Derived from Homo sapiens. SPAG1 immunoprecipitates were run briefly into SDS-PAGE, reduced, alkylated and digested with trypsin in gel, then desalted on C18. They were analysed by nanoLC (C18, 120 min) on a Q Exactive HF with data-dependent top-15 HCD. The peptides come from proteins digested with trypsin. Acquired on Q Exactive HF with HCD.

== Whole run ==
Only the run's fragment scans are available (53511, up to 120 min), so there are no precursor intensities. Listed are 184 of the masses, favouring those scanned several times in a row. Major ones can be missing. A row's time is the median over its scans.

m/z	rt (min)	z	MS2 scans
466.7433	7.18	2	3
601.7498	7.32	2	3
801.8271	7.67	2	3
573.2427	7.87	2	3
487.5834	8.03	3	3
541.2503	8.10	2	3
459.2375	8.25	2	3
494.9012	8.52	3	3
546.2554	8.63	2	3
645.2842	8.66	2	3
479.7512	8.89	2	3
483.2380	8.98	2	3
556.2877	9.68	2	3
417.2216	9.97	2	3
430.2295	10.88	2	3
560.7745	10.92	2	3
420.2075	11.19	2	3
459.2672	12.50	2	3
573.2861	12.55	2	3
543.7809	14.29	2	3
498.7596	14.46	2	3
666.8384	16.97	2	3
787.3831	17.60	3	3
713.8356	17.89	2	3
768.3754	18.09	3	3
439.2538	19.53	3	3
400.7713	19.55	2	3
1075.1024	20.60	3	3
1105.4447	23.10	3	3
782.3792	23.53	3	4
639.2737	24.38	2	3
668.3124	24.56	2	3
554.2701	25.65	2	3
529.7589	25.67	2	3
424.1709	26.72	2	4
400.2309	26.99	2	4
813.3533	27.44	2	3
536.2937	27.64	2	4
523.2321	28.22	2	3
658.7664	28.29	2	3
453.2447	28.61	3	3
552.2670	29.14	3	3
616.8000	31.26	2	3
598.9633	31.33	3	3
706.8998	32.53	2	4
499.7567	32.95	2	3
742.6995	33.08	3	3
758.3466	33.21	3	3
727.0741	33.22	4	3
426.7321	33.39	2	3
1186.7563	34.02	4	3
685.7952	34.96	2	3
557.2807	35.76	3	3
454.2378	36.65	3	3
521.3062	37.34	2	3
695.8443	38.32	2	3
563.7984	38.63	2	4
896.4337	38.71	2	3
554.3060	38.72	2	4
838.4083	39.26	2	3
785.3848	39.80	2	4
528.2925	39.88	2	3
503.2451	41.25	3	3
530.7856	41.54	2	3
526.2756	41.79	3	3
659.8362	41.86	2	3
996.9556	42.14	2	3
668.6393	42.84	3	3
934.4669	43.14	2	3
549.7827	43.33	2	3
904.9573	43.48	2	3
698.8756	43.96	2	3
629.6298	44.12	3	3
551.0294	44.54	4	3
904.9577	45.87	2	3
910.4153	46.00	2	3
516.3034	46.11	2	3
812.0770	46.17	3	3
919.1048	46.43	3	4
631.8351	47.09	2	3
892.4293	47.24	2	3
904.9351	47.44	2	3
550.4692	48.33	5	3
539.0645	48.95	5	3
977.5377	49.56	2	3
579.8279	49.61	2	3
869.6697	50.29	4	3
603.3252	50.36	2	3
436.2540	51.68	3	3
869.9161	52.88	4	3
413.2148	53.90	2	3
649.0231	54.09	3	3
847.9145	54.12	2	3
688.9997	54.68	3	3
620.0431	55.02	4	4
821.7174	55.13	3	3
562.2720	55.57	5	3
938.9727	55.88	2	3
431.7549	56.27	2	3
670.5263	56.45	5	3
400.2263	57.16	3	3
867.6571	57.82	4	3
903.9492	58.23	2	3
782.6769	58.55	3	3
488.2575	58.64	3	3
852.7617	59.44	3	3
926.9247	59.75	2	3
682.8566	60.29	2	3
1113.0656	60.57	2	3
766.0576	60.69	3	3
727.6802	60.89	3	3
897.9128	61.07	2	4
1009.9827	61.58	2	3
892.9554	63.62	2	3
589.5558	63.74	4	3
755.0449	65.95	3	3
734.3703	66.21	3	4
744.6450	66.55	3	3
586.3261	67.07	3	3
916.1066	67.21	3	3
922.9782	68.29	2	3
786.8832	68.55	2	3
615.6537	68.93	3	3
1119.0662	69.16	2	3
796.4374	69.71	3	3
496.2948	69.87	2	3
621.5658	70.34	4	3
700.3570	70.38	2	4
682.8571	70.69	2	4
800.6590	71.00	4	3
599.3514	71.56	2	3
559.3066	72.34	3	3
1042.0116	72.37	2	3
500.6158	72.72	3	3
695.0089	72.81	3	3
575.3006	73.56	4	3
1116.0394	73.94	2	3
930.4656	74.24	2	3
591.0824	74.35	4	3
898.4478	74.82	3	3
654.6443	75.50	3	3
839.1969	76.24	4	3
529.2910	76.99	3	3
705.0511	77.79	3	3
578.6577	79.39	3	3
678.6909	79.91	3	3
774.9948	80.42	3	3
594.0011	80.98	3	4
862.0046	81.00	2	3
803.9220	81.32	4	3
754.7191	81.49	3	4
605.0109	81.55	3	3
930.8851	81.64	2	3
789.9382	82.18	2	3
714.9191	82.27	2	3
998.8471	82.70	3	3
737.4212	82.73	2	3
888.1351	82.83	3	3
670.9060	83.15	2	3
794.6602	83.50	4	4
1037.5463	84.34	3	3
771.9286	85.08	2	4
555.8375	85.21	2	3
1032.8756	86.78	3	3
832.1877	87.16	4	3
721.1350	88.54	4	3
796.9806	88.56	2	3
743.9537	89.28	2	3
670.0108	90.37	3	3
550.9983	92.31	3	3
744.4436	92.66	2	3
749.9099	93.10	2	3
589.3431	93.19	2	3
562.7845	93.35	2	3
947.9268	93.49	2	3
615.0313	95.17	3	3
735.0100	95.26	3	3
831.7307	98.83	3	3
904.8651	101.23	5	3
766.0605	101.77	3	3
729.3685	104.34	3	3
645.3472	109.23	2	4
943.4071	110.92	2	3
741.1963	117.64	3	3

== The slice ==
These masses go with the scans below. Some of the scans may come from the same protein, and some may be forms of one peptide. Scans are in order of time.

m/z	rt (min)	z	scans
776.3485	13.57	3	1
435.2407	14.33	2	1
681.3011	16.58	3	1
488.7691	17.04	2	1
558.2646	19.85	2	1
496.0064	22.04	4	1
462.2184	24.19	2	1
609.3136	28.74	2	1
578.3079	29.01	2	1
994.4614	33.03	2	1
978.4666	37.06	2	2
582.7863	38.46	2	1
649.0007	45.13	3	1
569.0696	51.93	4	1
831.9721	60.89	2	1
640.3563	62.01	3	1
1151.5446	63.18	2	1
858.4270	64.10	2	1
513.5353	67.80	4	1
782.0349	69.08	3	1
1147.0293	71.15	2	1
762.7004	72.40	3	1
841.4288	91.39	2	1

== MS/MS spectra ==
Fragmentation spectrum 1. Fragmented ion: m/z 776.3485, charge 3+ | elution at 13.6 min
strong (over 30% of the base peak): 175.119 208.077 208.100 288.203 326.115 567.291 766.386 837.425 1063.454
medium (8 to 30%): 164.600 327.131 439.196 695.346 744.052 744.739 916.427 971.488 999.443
Peak identities: {"175.119": "y1 +R", "326.115": "y2 +C(+47.98)", "439.196": "y3 +L", "567.291": "y4 +K", "695.346": "y5 +Q", "766.386": "y6 +A", "837.425": "y7 +A", "1063.454": "b9", "999.443": "b9-64", "327.131": "PDN internal"}
Candidate: ERNTDQATM(+15.99)PDNTAAQKLC(+47.98)R
Conf.: tentative, 40%
Source protein: Myosin-14 (MYH14, Q7Z406), if the peptide is right

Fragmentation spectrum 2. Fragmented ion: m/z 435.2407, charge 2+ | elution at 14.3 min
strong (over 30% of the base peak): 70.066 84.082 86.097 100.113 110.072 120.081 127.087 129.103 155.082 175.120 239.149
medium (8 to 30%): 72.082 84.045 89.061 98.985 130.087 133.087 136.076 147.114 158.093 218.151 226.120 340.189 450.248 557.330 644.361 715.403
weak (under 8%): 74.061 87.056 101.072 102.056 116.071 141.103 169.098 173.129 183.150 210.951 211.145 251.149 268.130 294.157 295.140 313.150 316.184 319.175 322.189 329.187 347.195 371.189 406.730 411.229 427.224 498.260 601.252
Peak identities: {"147.114": "y1 +K", "218.151": "y2 +A", "347.195": "y3 +E", "557.330": "y5 +PL", "644.361": "y6 +S", "715.403": "y7 +A", "406.730": "y8^2 +P", "155.082": "b2 +GP", "226.120": "b3 +A", "313.150": "b4 +S", "129.103": "y1-18", "130.087": "y1-17", "329.187": "y3-18", "295.140": "b4-18", "127.087": "a2", "141.103": "PA-28 internal", "169.098": "PA internal", "183.150": "PL-28 internal", "211.145": "PL internal", "340.189": "PLE internal", "411.229": "PLEA internal", "70.066": "imm(P)", "84.045": "imm(E-18)", "84.082": "imm(K-17)", "86.097": "imm(L/I)", "102.056": "imm(E)"}
Candidate: GPASPLEAK
Conf.: confident, 99%
Source protein: Intraflagellar transport protein 88 homolog (IFT88, Q13099)

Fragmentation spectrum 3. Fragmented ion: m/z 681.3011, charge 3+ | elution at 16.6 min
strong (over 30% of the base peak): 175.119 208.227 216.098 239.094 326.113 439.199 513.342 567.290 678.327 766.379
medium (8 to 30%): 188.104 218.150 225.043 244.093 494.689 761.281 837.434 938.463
Peak identities: {"175.119": "y1 +R", "326.113": "y2 +C(+47.98)", "439.199": "y3 +L", "567.290": "y4 +K", "766.379": "y6 +AQ", "837.434": "y7 +A", "938.463": "y8 +T", "216.098": "b2 +NT", "678.327": "y5-17", "761.281": "b7-17", "188.104": "a2", "244.093": "DQ internal"}
Candidate: NTDQATM(+15.99)PDNTAAQKLC(+47.98)R
Conf.: tentative, 40%
Source protein: Myosin-14 (MYH14, Q7Z406), if the peptide is right

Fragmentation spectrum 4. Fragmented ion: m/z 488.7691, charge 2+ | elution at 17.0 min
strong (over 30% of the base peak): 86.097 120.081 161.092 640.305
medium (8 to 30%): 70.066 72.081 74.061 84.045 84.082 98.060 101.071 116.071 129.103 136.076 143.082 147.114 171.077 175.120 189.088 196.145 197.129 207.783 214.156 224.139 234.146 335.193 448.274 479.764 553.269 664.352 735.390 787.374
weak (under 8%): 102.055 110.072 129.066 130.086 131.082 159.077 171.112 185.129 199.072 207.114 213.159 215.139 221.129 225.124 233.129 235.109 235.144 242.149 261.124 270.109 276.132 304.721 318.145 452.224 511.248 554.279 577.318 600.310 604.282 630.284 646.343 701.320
Peak identities: {"147.114": "y1 +K", "234.146": "y2 +S", "335.193": "y3 +T", "448.274": "y4 +I", "577.318": "y5 +E", "664.352": "y6 +S", "735.390": "y7 +A", "242.149": "b2 +QL", "129.103": "y1-18", "130.086": "y1-17", "646.343": "y6-18", "224.139": "b2-18", "225.124": "b2-17", "511.248": "b5-18", "101.071": "a1", "214.156": "a2", "479.764": "precursor-18^2", "74.061": "imm(T)", "84.045": "imm(E-18)", "84.082": "imm(K-17)", "86.097": "imm(L/I)", "102.055": "imm(E)"}
Candidate: QLASEITSK
Conf.: confident, 99%
Source protein: Clusterin-associated protein 1 (CLUAP1, Q96AJ1)

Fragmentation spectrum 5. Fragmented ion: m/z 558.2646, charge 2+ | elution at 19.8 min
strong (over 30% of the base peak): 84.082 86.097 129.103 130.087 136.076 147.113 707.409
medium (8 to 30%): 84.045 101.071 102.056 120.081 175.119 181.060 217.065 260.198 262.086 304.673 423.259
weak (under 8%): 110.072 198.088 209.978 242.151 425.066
Peak identities: {"147.113": "y1 +K", "260.198": "y2 +L", "423.259": "y3 +Y", "707.409": "y6 +GNI", "262.086": "b2 +M(+15.99)N", "129.103": "y1-18", "130.087": "y1-17", "198.088": "b2-64", "84.082": "imm(K-17)", "86.097": "imm(L/I)", "136.076": "imm(Y)"}
Candidate: M(+15.99)NM(+15.99)GNIYLK
Conf.: confident, 99%
Source protein: Intraflagellar transport protein 88 homolog (IFT88, Q13099)

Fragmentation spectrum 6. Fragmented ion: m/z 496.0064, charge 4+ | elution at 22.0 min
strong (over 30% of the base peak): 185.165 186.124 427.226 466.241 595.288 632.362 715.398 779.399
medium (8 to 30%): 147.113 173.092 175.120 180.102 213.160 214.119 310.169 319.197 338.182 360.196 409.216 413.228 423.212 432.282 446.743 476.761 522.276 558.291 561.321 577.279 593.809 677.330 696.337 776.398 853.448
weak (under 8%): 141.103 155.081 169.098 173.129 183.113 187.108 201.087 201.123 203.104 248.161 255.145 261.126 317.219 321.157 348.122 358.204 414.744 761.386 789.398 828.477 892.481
Peak identities: {"175.120": "y1 +R", "338.182": "y2 +Y", "409.216": "y3 +A", "466.241": "y4 +G", "595.288": "y5 +E", "696.337": "y6 +T", "423.212": "b3 +RHE", "522.276": "b4 +V", "310.169": "b5^2 +P", "853.448": "b7 +PH", "427.226": "b7^2", "476.761": "b8^2 +V", "558.291": "b9^2 +Y", "593.809": "b10^2 +A", "321.157": "y2-17", "577.279": "y5-18", "203.104": "b3-18^2"}
Candidate: RHEVPPHVYAVTEGAYR
Conf.: confident, 99%
Source protein: Myosin-14 (MYH14, Q7Z406)
Another precursor seems to contribute: VIM(+15.99)AELATK (2+), giving y1 147.113, b2 213.160, y2 248.161, y3 319.197, b3 360.196, y4 432.282, y5 561.321, y6 632.362, y7 779.399, y8 892.481

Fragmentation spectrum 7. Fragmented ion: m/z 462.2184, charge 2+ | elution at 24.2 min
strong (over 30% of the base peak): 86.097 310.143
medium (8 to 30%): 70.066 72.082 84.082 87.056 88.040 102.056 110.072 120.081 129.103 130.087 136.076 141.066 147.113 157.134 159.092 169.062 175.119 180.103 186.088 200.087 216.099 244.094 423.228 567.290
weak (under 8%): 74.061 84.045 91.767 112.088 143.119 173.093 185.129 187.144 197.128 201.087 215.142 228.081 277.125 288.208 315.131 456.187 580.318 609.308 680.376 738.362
Peak identities: {"147.113": "y1 +K", "310.143": "y2 +M(+31.99)", "423.228": "y3 +L", "609.308": "y4 +W", "186.088": "b2 +AN", "315.131": "b3 +E", "129.103": "y1-18", "130.087": "y1-17", "169.062": "b2-17", "216.099": "NE-28 internal", "244.094": "NE internal", "84.045": "imm(E-18)", "84.082": "imm(K-17)", "86.097": "imm(L/I)", "87.056": "imm(N)", "102.056": "imm(E)", "159.092": "imm(W)"}
Candidate: ANEWLM(+31.99)K
Conf.: fairly confident, 90%
Source protein: Myosin-14 (MYH14, Q7Z406)

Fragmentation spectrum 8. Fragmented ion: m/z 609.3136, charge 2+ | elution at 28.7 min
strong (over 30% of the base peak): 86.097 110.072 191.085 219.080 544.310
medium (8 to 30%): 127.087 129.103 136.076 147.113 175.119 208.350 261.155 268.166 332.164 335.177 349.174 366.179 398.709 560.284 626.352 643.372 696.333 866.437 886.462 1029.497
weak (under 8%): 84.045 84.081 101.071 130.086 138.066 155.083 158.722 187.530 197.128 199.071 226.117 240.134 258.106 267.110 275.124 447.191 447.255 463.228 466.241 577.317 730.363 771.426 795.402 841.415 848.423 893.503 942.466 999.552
Peak identities: {"147.113": "y1 +K", "261.155": "y2 +N", "447.255": "y4 +SV", "544.310": "y5 +P", "643.372": "y6 +V", "886.462": "y8 +DQ", "999.552": "y9 +L", "219.080": "b2 +M(+15.99)A", "332.164": "b3 +L", "447.191": "b4 +D", "129.103": "y1-18", "130.086": "y1-17", "626.352": "y6-17", "155.083": "b2-64", "268.166": "b3-64", "191.085": "a2", "577.317": "precursor-64^2", "197.128": "VP internal", "84.045": "imm(Q-17)", "84.081": "imm(K-17)", "86.097": "imm(L/I)", "101.071": "imm(Q)"}
Candidate: M(+15.99)ALDQVPSVNK
Conf.: confident, 99%
Source protein: Intraflagellar transport protein 88 homolog (IFT88, Q13099)

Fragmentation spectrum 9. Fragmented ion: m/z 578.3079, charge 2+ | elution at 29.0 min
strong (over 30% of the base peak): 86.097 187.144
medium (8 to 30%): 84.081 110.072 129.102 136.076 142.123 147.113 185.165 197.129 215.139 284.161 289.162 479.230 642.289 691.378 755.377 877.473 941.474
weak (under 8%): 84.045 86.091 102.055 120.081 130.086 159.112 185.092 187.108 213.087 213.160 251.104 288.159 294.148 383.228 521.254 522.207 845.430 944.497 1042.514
Peak identities: {"147.113": "y1 +K", "294.148": "y2 +M(+15.99)", "479.230": "y4 +NA", "642.289": "y5 +Y", "755.377": "y6 +L", "941.474": "y8 +SV", "1042.514": "y9 +T", "215.139": "b2 +IT", "129.102": "y1-18", "130.086": "y1-17", "691.378": "y6-64", "877.473": "y8-64", "197.129": "b2-18", "284.161": "b3-18", "383.228": "b4-18", "845.430": "b8-17", "187.144": "a2", "159.112": "SV-28 internal", "185.165": "VL-28 internal", "187.108": "SV internal", "213.160": "VL internal", "84.081": "imm(K-17)", "86.097": "imm(L/I)", "136.076": "imm(Y)"}
Candidate: ITSVLYNAM(+15.99)K
Conf.: confident, 99%
Source protein: Clusterin-associated protein 1 (CLUAP1, Q96AJ1)

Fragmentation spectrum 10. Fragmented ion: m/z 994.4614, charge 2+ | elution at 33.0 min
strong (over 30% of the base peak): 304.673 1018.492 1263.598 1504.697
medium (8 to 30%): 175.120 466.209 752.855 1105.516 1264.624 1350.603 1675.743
Peak identities: {"175.120": "y1 +R", "1018.492": "y8", "1105.516": "y9 +S", "1263.598": "y11 +GT", "1350.603": "y12 +S", "1504.697": "y14 +PG", "752.855": "y14^2", "1675.743": "y17 +GGG", "466.209": "b7-18"}
Candidate: GPSAGGGPGSGTSPQVEW(+31.99)TAR
Conf.: doubtful, 35%
Source protein: Myosin-14 (MYH14, Q7Z406), if the peptide is right

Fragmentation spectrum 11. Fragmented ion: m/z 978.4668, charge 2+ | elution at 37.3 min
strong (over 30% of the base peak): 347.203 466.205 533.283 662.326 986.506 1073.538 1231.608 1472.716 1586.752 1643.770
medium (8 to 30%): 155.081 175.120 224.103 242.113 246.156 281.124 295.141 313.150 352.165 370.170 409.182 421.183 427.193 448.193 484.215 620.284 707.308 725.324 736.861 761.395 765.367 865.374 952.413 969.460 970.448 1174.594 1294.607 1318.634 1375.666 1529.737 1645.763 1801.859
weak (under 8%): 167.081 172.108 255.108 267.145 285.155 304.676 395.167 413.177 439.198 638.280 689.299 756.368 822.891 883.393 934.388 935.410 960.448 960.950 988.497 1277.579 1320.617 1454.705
Peak identities: {"175.120": "y1 +R", "246.156": "y2 +A", "347.203": "y3 +T", "533.283": "y4 +W", "662.326": "y5 +E", "761.395": "y6 +V", "986.506": "y8 +PQ", "1073.538": "y9 +S", "1174.594": "y10 +T", "1231.608": "y11 +G", "1318.634": "y12 +S", "1375.666": "y13 +G", "1472.716": "y14 +P", "736.861": "y14^2", "1529.737": "y15 +G", "765.367": "y15^2", "1586.752": "y16 +G", "1643.770": "y17 +G", "1801.859": "y19 +SA", "155.081": "b2 +GP", "242.113": "b3 +S", "313.150": "b4 +A", "370.170": "b5 +G", "427.193": "b6 +G", "484.215": "b7 +G", "725.324": "b10 +PGS", "883.393": "b12 +GT", "1294.607": "b16", "1454.705": "y14-18", "756.368": "y15-18^2", "224.103": "b3-18", "295.141": "b4-18", "352.165": "b5-18", "409.182": "b6-18", "466.205": "b7-18", "620.284": "b9-18", "707.308": "b10-18", "865.374": "b12-18", "952.413": "b13-18", "1277.579": "b16-17", "285.155": "a4", "969.460": "precursor-18^2"}
Candidate: GPSAGGGPGSGTSPQVEWTAR
Conf.: confident, 99%
Source protein: Myosin-14 (MYH14, Q7Z406)

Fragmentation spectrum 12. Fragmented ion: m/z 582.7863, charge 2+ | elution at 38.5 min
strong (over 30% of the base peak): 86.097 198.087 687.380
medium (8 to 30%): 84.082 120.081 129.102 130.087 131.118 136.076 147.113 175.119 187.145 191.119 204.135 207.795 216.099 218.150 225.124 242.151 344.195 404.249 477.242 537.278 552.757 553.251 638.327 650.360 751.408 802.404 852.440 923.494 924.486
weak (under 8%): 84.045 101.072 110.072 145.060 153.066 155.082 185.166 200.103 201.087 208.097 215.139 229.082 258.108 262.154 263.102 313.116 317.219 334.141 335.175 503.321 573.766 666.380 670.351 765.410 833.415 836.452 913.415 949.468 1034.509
Peak identities: {"175.119": "y1 +R", "262.154": "y2 +S", "477.242": "y4 +SQ", "687.380": "y6 +PL", "344.195": "y6^2", "802.404": "y7 +D", "949.468": "y8 +F", "145.060": "b2 +GS", "216.099": "b3 +A", "670.351": "y6-17", "198.087": "b3-18", "263.102": "FD internal", "334.141": "AFD internal", "84.045": "imm(Q-17)", "86.097": "imm(L/I)", "101.072": "imm(Q)", "120.081": "imm(F)"}
Candidate: GSAFDPLSQSR
Conf.: confident, 99%
Source protein: Intraflagellar transport protein 88 homolog (IFT88, Q13099)

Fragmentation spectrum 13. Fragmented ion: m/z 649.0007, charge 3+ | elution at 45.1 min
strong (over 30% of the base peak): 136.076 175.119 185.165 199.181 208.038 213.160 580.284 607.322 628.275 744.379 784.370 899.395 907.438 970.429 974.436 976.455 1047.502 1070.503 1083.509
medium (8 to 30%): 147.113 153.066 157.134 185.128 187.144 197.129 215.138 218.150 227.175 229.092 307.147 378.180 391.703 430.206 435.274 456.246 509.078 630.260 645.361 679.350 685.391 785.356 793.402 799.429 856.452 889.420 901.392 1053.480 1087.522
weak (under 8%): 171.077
Peak identities: {"147.113": "y1 +K", "218.150": "y2 +A", "645.361": "y6", "889.420": "y8 +DE", "976.455": "y9 +S", "1047.502": "y10 +A", "744.379": "y14^2", "685.391": "b6", "799.429": "b7 +N", "391.703": "b7-17^2"}
Candidate: TKDLLNNVASDEANLEAK
Conf.: confident, 99%
Source protein: Clusterin-associated protein 1 (CLUAP1, Q96AJ1)

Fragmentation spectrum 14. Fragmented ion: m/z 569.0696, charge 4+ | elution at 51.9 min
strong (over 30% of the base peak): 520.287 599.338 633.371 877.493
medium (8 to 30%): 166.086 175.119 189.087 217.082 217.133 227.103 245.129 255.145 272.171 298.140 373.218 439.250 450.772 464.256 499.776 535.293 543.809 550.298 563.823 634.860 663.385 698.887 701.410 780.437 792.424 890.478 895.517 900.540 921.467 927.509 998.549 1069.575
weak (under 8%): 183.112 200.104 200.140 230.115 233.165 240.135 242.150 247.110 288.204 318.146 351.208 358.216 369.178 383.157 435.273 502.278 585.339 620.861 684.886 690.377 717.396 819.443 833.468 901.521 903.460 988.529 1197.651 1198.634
Peak identities: {"175.119": "y1 +R", "272.171": "y2 +P", "373.218": "y3 +T", "520.287": "y4 +F", "633.371": "y5 +L", "780.437": "y6 +F", "877.493": "y7 +P", "439.250": "y7^2", "200.140": "b2 +KA", "900.540": "b9", "450.772": "b9^2", "563.823": "b11^2 +PE", "599.338": "b12^2 +A", "634.860": "b13^2 +A", "698.887": "b14^2 +Q", "255.145": "y2-17", "502.278": "y4-18", "988.529": "y8-17", "183.112": "b2-17", "690.377": "b14-17^2", "200.104": "AQ internal", "217.133": "PF-28 internal", "227.103": "PE internal", "245.129": "PF internal", "298.140": "PEA internal", "369.178": "PEAA internal"}
Candidate: KAPPRPGPVPEAAQPFLFTPR
Conf.: confident, 99%
Source protein: Myosin-14 (MYH14, Q7Z406)

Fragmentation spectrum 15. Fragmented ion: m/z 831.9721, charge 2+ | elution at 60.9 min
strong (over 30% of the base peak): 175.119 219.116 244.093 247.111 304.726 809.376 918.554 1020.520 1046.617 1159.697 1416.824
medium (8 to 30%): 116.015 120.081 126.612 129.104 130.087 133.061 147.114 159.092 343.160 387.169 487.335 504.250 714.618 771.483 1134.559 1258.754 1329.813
Peak identities: {"175.119": "y1 +R", "487.335": "y4 +ALK", "771.483": "y7 +GNI", "918.554": "y8 +F", "1046.617": "y9 +Q", "1159.697": "y10 +L", "1258.754": "y11 +V", "1329.813": "y12 +A", "1416.824": "y13 +S", "247.111": "b2 +M(+15.99)V", "504.250": "b5 +SAV", "387.169": "b4-18", "219.116": "a2", "120.081": "imm(F)"}
Candidate: M(+15.99)VSAVLQFGNIALKR
Conf.: confident, 99%
Source protein: Myosin-14 (MYH14, Q7Z406)

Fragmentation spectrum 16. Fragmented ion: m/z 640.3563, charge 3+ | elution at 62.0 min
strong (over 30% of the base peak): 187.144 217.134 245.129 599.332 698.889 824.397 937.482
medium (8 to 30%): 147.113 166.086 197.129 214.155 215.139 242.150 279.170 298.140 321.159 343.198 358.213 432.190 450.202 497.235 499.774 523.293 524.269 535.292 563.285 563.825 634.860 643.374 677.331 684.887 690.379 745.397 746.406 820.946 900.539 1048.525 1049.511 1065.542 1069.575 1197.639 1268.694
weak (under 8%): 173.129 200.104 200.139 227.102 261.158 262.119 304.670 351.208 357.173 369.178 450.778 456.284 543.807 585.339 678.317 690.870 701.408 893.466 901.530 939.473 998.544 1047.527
Against scan 14, this peptide measures about 354.20 Da lighter. Recurring here: scan 14's b2, b9, b9^2, b11^2, b12^2, b13^2 and b14^2. Moved by the same mass: scan 14's y4 to 166.086 (y1 here), y5 to 279.170 (y2 here), y7 to 523.293 (y4 here).
Peak identities: {"166.086": "y1 +F", "279.170": "y2 +L", "523.293": "y4 +PF", "200.139": "b2 +KA", "900.539": "b9", "450.778": "b9^2", "563.825": "b11^2 +PE", "599.332": "b12^2 +A", "1268.694": "b13 +A", "634.860": "b13^2", "698.889": "b14^2 +Q", "820.946": "b16^2 +PF", "261.158": "y2-18", "1197.639": "y11-18", "690.379": "b14-17^2", "298.140": "PEA internal", "358.213": "PFL internal", "369.178": "PEAA internal", "497.235": "PEAAQ internal"}
Candidate: KAPPRPGPVPEAAQPFLF
Conf.: fairly confident, 90%
Source protein: Myosin-14 (MYH14, Q7Z406)

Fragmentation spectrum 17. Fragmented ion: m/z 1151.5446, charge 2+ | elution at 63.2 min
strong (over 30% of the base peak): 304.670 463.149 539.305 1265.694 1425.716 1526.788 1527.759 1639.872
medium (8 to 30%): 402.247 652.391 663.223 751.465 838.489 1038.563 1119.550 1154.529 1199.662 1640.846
Peak identities: {"402.247": "y3 +NLR", "539.305": "y4 +H", "652.391": "y5 +L", "751.465": "y6 +V", "838.489": "y7 +S", "1038.563": "y9 +EA", "1265.694": "y11 +LN", "1425.716": "y12 +C(+57.02)", "1526.788": "y13 +T", "1639.872": "y14 +L", "463.149": "b4", "663.223": "b6 +AE", "1119.550": "precursor-64^2"}
Candidate: AEDM(+15.99)AELTC(+57.02)LNEASVLHNLR
Conf.: confident, 99%
Source protein: Myosin-14 (MYH14, Q7Z406)

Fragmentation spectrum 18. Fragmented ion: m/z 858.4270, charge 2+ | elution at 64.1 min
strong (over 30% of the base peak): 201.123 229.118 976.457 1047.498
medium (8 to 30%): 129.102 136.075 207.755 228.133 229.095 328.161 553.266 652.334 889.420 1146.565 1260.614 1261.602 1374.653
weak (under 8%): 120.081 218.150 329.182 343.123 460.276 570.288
Relative to scan 13, this peptide measures about 229.14 Da lighter. The peaks in common include scan 13's y2, y8, y9 and y10. Moved by the same mass: scan 13's b7 to 570.288 (b5 here).
Peak identities: {"218.150": "y2 +AK", "460.276": "y4 +LE", "889.420": "y8", "976.457": "y9 +S", "1047.498": "y10 +A", "1146.565": "y11 +V", "1260.614": "y12 +N", "1374.653": "y13 +N", "229.118": "b2 +DL", "570.288": "b5 +LNN", "129.102": "y1-18", "329.182": "y3-18", "553.266": "b5-17", "652.334": "b6-17", "201.123": "a2", "228.133": "LN internal", "229.095": "NN internal", "328.161": "NNV internal"}
Candidate: DLLNNVASDEANLEAK
Conf.: confident, 99%
Source protein: Clusterin-associated protein 1 (CLUAP1, Q96AJ1)

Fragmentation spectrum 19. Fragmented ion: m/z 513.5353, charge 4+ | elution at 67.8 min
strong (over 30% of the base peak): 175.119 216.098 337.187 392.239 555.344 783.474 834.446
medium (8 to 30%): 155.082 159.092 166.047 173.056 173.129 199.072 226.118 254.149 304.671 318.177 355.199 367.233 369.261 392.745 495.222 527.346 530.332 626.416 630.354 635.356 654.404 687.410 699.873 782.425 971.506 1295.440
Peak identities: {"175.119": "y1 +R", "630.354": "y6", "834.446": "y8 +GF", "971.506": "y9 +H", "369.261": "b3 +RLV", "555.344": "b4 +W", "654.404": "b5 +V", "367.233": "b6-18^2", "527.346": "a4", "626.416": "a5", "159.092": "imm(W)"}
Candidate: RLVWVPSELHGFEAAALR
Conf.: fairly confident, 90%
Source protein: Myosin-14 (MYH14, Q7Z406)

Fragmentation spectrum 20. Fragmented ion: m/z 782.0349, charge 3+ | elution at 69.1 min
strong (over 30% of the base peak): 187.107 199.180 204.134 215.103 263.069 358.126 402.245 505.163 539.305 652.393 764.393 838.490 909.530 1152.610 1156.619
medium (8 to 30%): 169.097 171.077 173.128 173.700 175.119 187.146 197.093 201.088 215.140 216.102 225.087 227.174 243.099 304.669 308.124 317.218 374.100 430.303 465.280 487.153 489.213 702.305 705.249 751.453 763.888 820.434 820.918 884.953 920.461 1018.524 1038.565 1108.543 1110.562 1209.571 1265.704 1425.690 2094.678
Compared with scan 17, the neutral mass is about 42.01 Da heavier. Shared peaks include scan 17's y3, y4, y5, y6, y7, y9 and y11. Shifted by that mass: that scan's b4 to 505.163.
Peak identities: {"175.119": "y1 +R", "402.245": "y3 +NL", "539.305": "y4 +H", "652.393": "y5 +L", "751.453": "y6 +V", "838.490": "y7 +S", "909.530": "y8 +A", "1038.565": "y9 +E", "1152.610": "y10 +N", "1265.704": "y11 +L", "763.888": "y13^2 +TC(+57.02)", "820.434": "y14^2 +L", "884.953": "y15^2 +E", "920.461": "y16^2 +A", "243.099": "b2 +(+42.01)-AE", "358.126": "b3 +D", "505.163": "b4 +M(+15.99)", "705.249": "b6 +AE", "225.087": "b2-18", "487.153": "b4-18", "215.103": "a2", "169.097": "SV-18 internal", "187.107": "SV internal", "187.146": "LT-28 internal", "201.088": "AE internal", "215.140": "LT internal", "263.069": "DM(+15.99) internal", "489.213": "TC(+57.02)LN internal"}
Candidate: (+42.01)-AEDM(+15.99)AELTC(+57.02)LNEASVLHNLR
Conf.: fairly confident, 90%
Source protein: Myosin-14 (MYH14, Q7Z406)

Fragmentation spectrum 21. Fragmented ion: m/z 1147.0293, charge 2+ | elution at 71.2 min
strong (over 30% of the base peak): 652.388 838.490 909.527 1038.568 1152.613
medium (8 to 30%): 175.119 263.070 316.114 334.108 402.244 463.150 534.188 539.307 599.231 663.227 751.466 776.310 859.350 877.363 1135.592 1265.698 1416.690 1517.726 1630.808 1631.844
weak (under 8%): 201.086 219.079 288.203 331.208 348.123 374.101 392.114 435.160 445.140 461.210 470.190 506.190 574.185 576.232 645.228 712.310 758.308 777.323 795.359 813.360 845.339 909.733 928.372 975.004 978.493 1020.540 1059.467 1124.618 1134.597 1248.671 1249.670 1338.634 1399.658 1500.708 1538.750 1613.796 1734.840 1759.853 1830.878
Against scan 17, this peptide measures about 9.03 Da lighter. Recurring here: that scan's b6, y3, y4, y5, y6, y7, y9 and y11. Shifted by that mass: that scan's y12 to 1416.690, y13 to 1517.726, y14 to 1630.808.
Peak identities: {"175.119": "y1 +R", "288.203": "y2 +L", "402.244": "y3 +N", "539.307": "y4 +H", "652.388": "y5 +L", "751.466": "y6 +V", "838.490": "y7 +S", "909.527": "y8 +A", "1038.568": "y9 +E", "1152.613": "y10 +N", "1265.698": "y11 +L", "1416.690": "y12 +C(+47.98)", "1517.726": "y13 +T", "1630.808": "y14 +L", "1759.853": "y15 +E", "1830.878": "y16 +A", "201.086": "b2 +AE", "316.114": "b3 +D", "463.150": "b4 +M(+15.99)", "534.188": "b5 +A", "663.227": "b6 +E", "776.310": "b7 +L", "877.363": "b8 +T", "1134.597": "y10-18", "1135.592": "y10-17", "1248.671": "y11-17", "1399.658": "y12-17", "1500.708": "y13-17", "1613.796": "y14-17", "445.140": "b4-18", "470.190": "b5-64", "599.231": "b6-64", "645.228": "b6-18", "712.310": "b7-64", "758.308": "b7-18", "813.360": "b8-64", "859.350": "b8-18", "506.190": "a5", "219.079": "M(+15.99)A internal", "263.070": "DM(+15.99) internal", "334.108": "DM(+15.99)A internal", "348.123": "M(+15.99)AE internal", "374.101": "EDM(+15.99)-18 internal", "392.114": "EDM(+15.99) internal", "461.210": "M(+15.99)AEL internal", "1249.670": "y11-17+i"}
Candidate: AEDM(+15.99)AELTC(+47.98)LNEASVLHNLR
Conf.: fairly confident, 90%
Source protein: Myosin-14 (MYH14, Q7Z406)

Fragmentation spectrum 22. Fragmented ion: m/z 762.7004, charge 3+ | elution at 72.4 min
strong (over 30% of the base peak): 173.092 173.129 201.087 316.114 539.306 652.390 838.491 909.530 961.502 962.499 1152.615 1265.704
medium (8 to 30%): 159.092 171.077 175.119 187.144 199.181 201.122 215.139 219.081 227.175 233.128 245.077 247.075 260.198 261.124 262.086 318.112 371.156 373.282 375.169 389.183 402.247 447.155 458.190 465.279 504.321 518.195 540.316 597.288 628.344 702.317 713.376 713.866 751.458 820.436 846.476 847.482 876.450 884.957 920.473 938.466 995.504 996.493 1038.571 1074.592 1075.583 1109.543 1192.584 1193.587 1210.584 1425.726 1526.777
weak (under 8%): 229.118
Relative to scan 17, this peptide measures about 16.00 Da lighter. Shared peaks include scan 17's y4, y5, y6, y7, y9, y11, y12 and y13. Shifted by that mass: scan 17's b4 to 447.155.
Peak identities: {"175.119": "y1 +R", "402.247": "y3 +NL", "539.306": "y4 +H", "652.390": "y5 +L", "751.458": "y6 +V", "838.491": "y7 +S", "909.530": "y8 +A", "1038.571": "y9 +E", "1152.615": "y10 +N", "1265.704": "y11 +L", "1425.726": "y12 +C(+57.02)", "1526.777": "y13 +T", "820.436": "y14^2 +L", "884.957": "y15^2 +E", "920.473": "y16^2 +A", "201.087": "b2 +AE", "316.114": "b3 +D", "447.155": "b4 +M", "518.195": "b5 +A", "876.450": "y15-17^2", "173.092": "a2", "187.144": "LT-28 internal", "215.139": "LT internal", "219.081": "DM-28 internal", "245.077": "ED internal", "247.075": "DM internal", "262.086": "TC(+57.02) internal", "318.112": "DMA internal", "375.169": "LTC(+57.02) internal"}
Candidate: AEDMAELTC(+57.02)LNEASVLHNLR
Conf.: confident, 99%
Source protein: Myosin-14 (MYH14, Q7Z406)

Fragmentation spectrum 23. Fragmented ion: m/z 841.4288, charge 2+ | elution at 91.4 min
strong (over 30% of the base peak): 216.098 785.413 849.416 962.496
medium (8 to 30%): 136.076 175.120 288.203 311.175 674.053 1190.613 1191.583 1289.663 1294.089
Peak identities: {"175.120": "y1 +R", "288.203": "y2 +L", "849.416": "y7", "962.496": "y8 +L", "1190.613": "y10 +DL", "216.098": "b3 +GAS", "785.413": "y7-64", "311.175": "b4-18", "136.076": "imm(Y)"}
Candidate: GASLYDLLGM(+15.99)EVELR
Conf.: fairly confident, 90%
Source protein: Clusterin-associated protein 1 (CLUAP1, Q96AJ1)

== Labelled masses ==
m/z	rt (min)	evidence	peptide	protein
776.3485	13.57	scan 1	ERNTDQATM(+15.99)PDNTAAQKLC(+47.98)R (only a guess)	MYH14, if the peptide is right
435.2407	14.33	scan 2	GPASPLEAK	IFT88
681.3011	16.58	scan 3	NTDQATM(+15.99)PDNTAAQKLC(+47.98)R (only a guess)	MYH14, if the peptide is right
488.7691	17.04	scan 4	QLASEITSK	CLUAP1
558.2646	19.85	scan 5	M(+15.99)NM(+15.99)GNIYLK	IFT88
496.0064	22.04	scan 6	RHEVPPHVYAVTEGAYR	MYH14
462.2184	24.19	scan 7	ANEWLM(+31.99)K	MYH14
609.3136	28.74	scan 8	M(+15.99)ALDQVPSVNK	IFT88
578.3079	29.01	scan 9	ITSVLYNAM(+15.99)K	CLUAP1
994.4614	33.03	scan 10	GPSAGGGPGSGTSPQVEW(+31.99)TAR (only a guess)	MYH14, if the peptide is right
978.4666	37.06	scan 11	GPSAGGGPGSGTSPQVEWTAR	MYH14
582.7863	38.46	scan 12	GSAFDPLSQSR	IFT88
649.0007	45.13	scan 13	TKDLLNNVASDEANLEAK	CLUAP1
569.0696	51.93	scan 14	KAPPRPGPVPEAAQPFLFTPR	MYH14
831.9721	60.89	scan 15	M(+15.99)VSAVLQFGNIALKR	MYH14
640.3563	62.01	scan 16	KAPPRPGPVPEAAQPFLF	MYH14
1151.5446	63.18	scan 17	AEDM(+15.99)AELTC(+57.02)LNEASVLHNLR	MYH14
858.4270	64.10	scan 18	DLLNNVASDEANLEAK	CLUAP1
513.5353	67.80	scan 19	RLVWVPSELHGFEAAALR	MYH14
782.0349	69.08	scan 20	(+42.01)-AEDM(+15.99)AELTC(+57.02)LNEASVLHNLR	MYH14
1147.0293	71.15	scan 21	AEDM(+15.99)AELTC(+47.98)LNEASVLHNLR	MYH14
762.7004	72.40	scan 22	AEDMAELTC(+57.02)LNEASVLHNLR	MYH14
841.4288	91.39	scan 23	GASLYDLLGM(+15.99)EVELR	CLUAP1

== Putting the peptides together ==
- Scans 2, 5, 8 and 12: 4 peptides of Intraflagellar transport protein 88 homolog (IFT88, Q13099). These scans cover residues 110-129, 237-245 and 258-268 of its 824 residues.
- Scans 4, 9, 13, 18 and 23: 5 peptides of Clusterin-associated protein 1 (CLUAP1, Q96AJ1). These scans cover residues 100-109, 142-165 and 199-216 of its 413 residues.
- Scans 6, 7, 11, 14, 15, 16, 17, 19, 20, 21 and 22: 8 peptides of Myosin-14 (MYH14, Q7Z406). These scans cover residues 12-71, 107-126, 167-183, 368-382 and 607-613 of its 1995 residues. Scans 1, 3 and 10 may belong here too.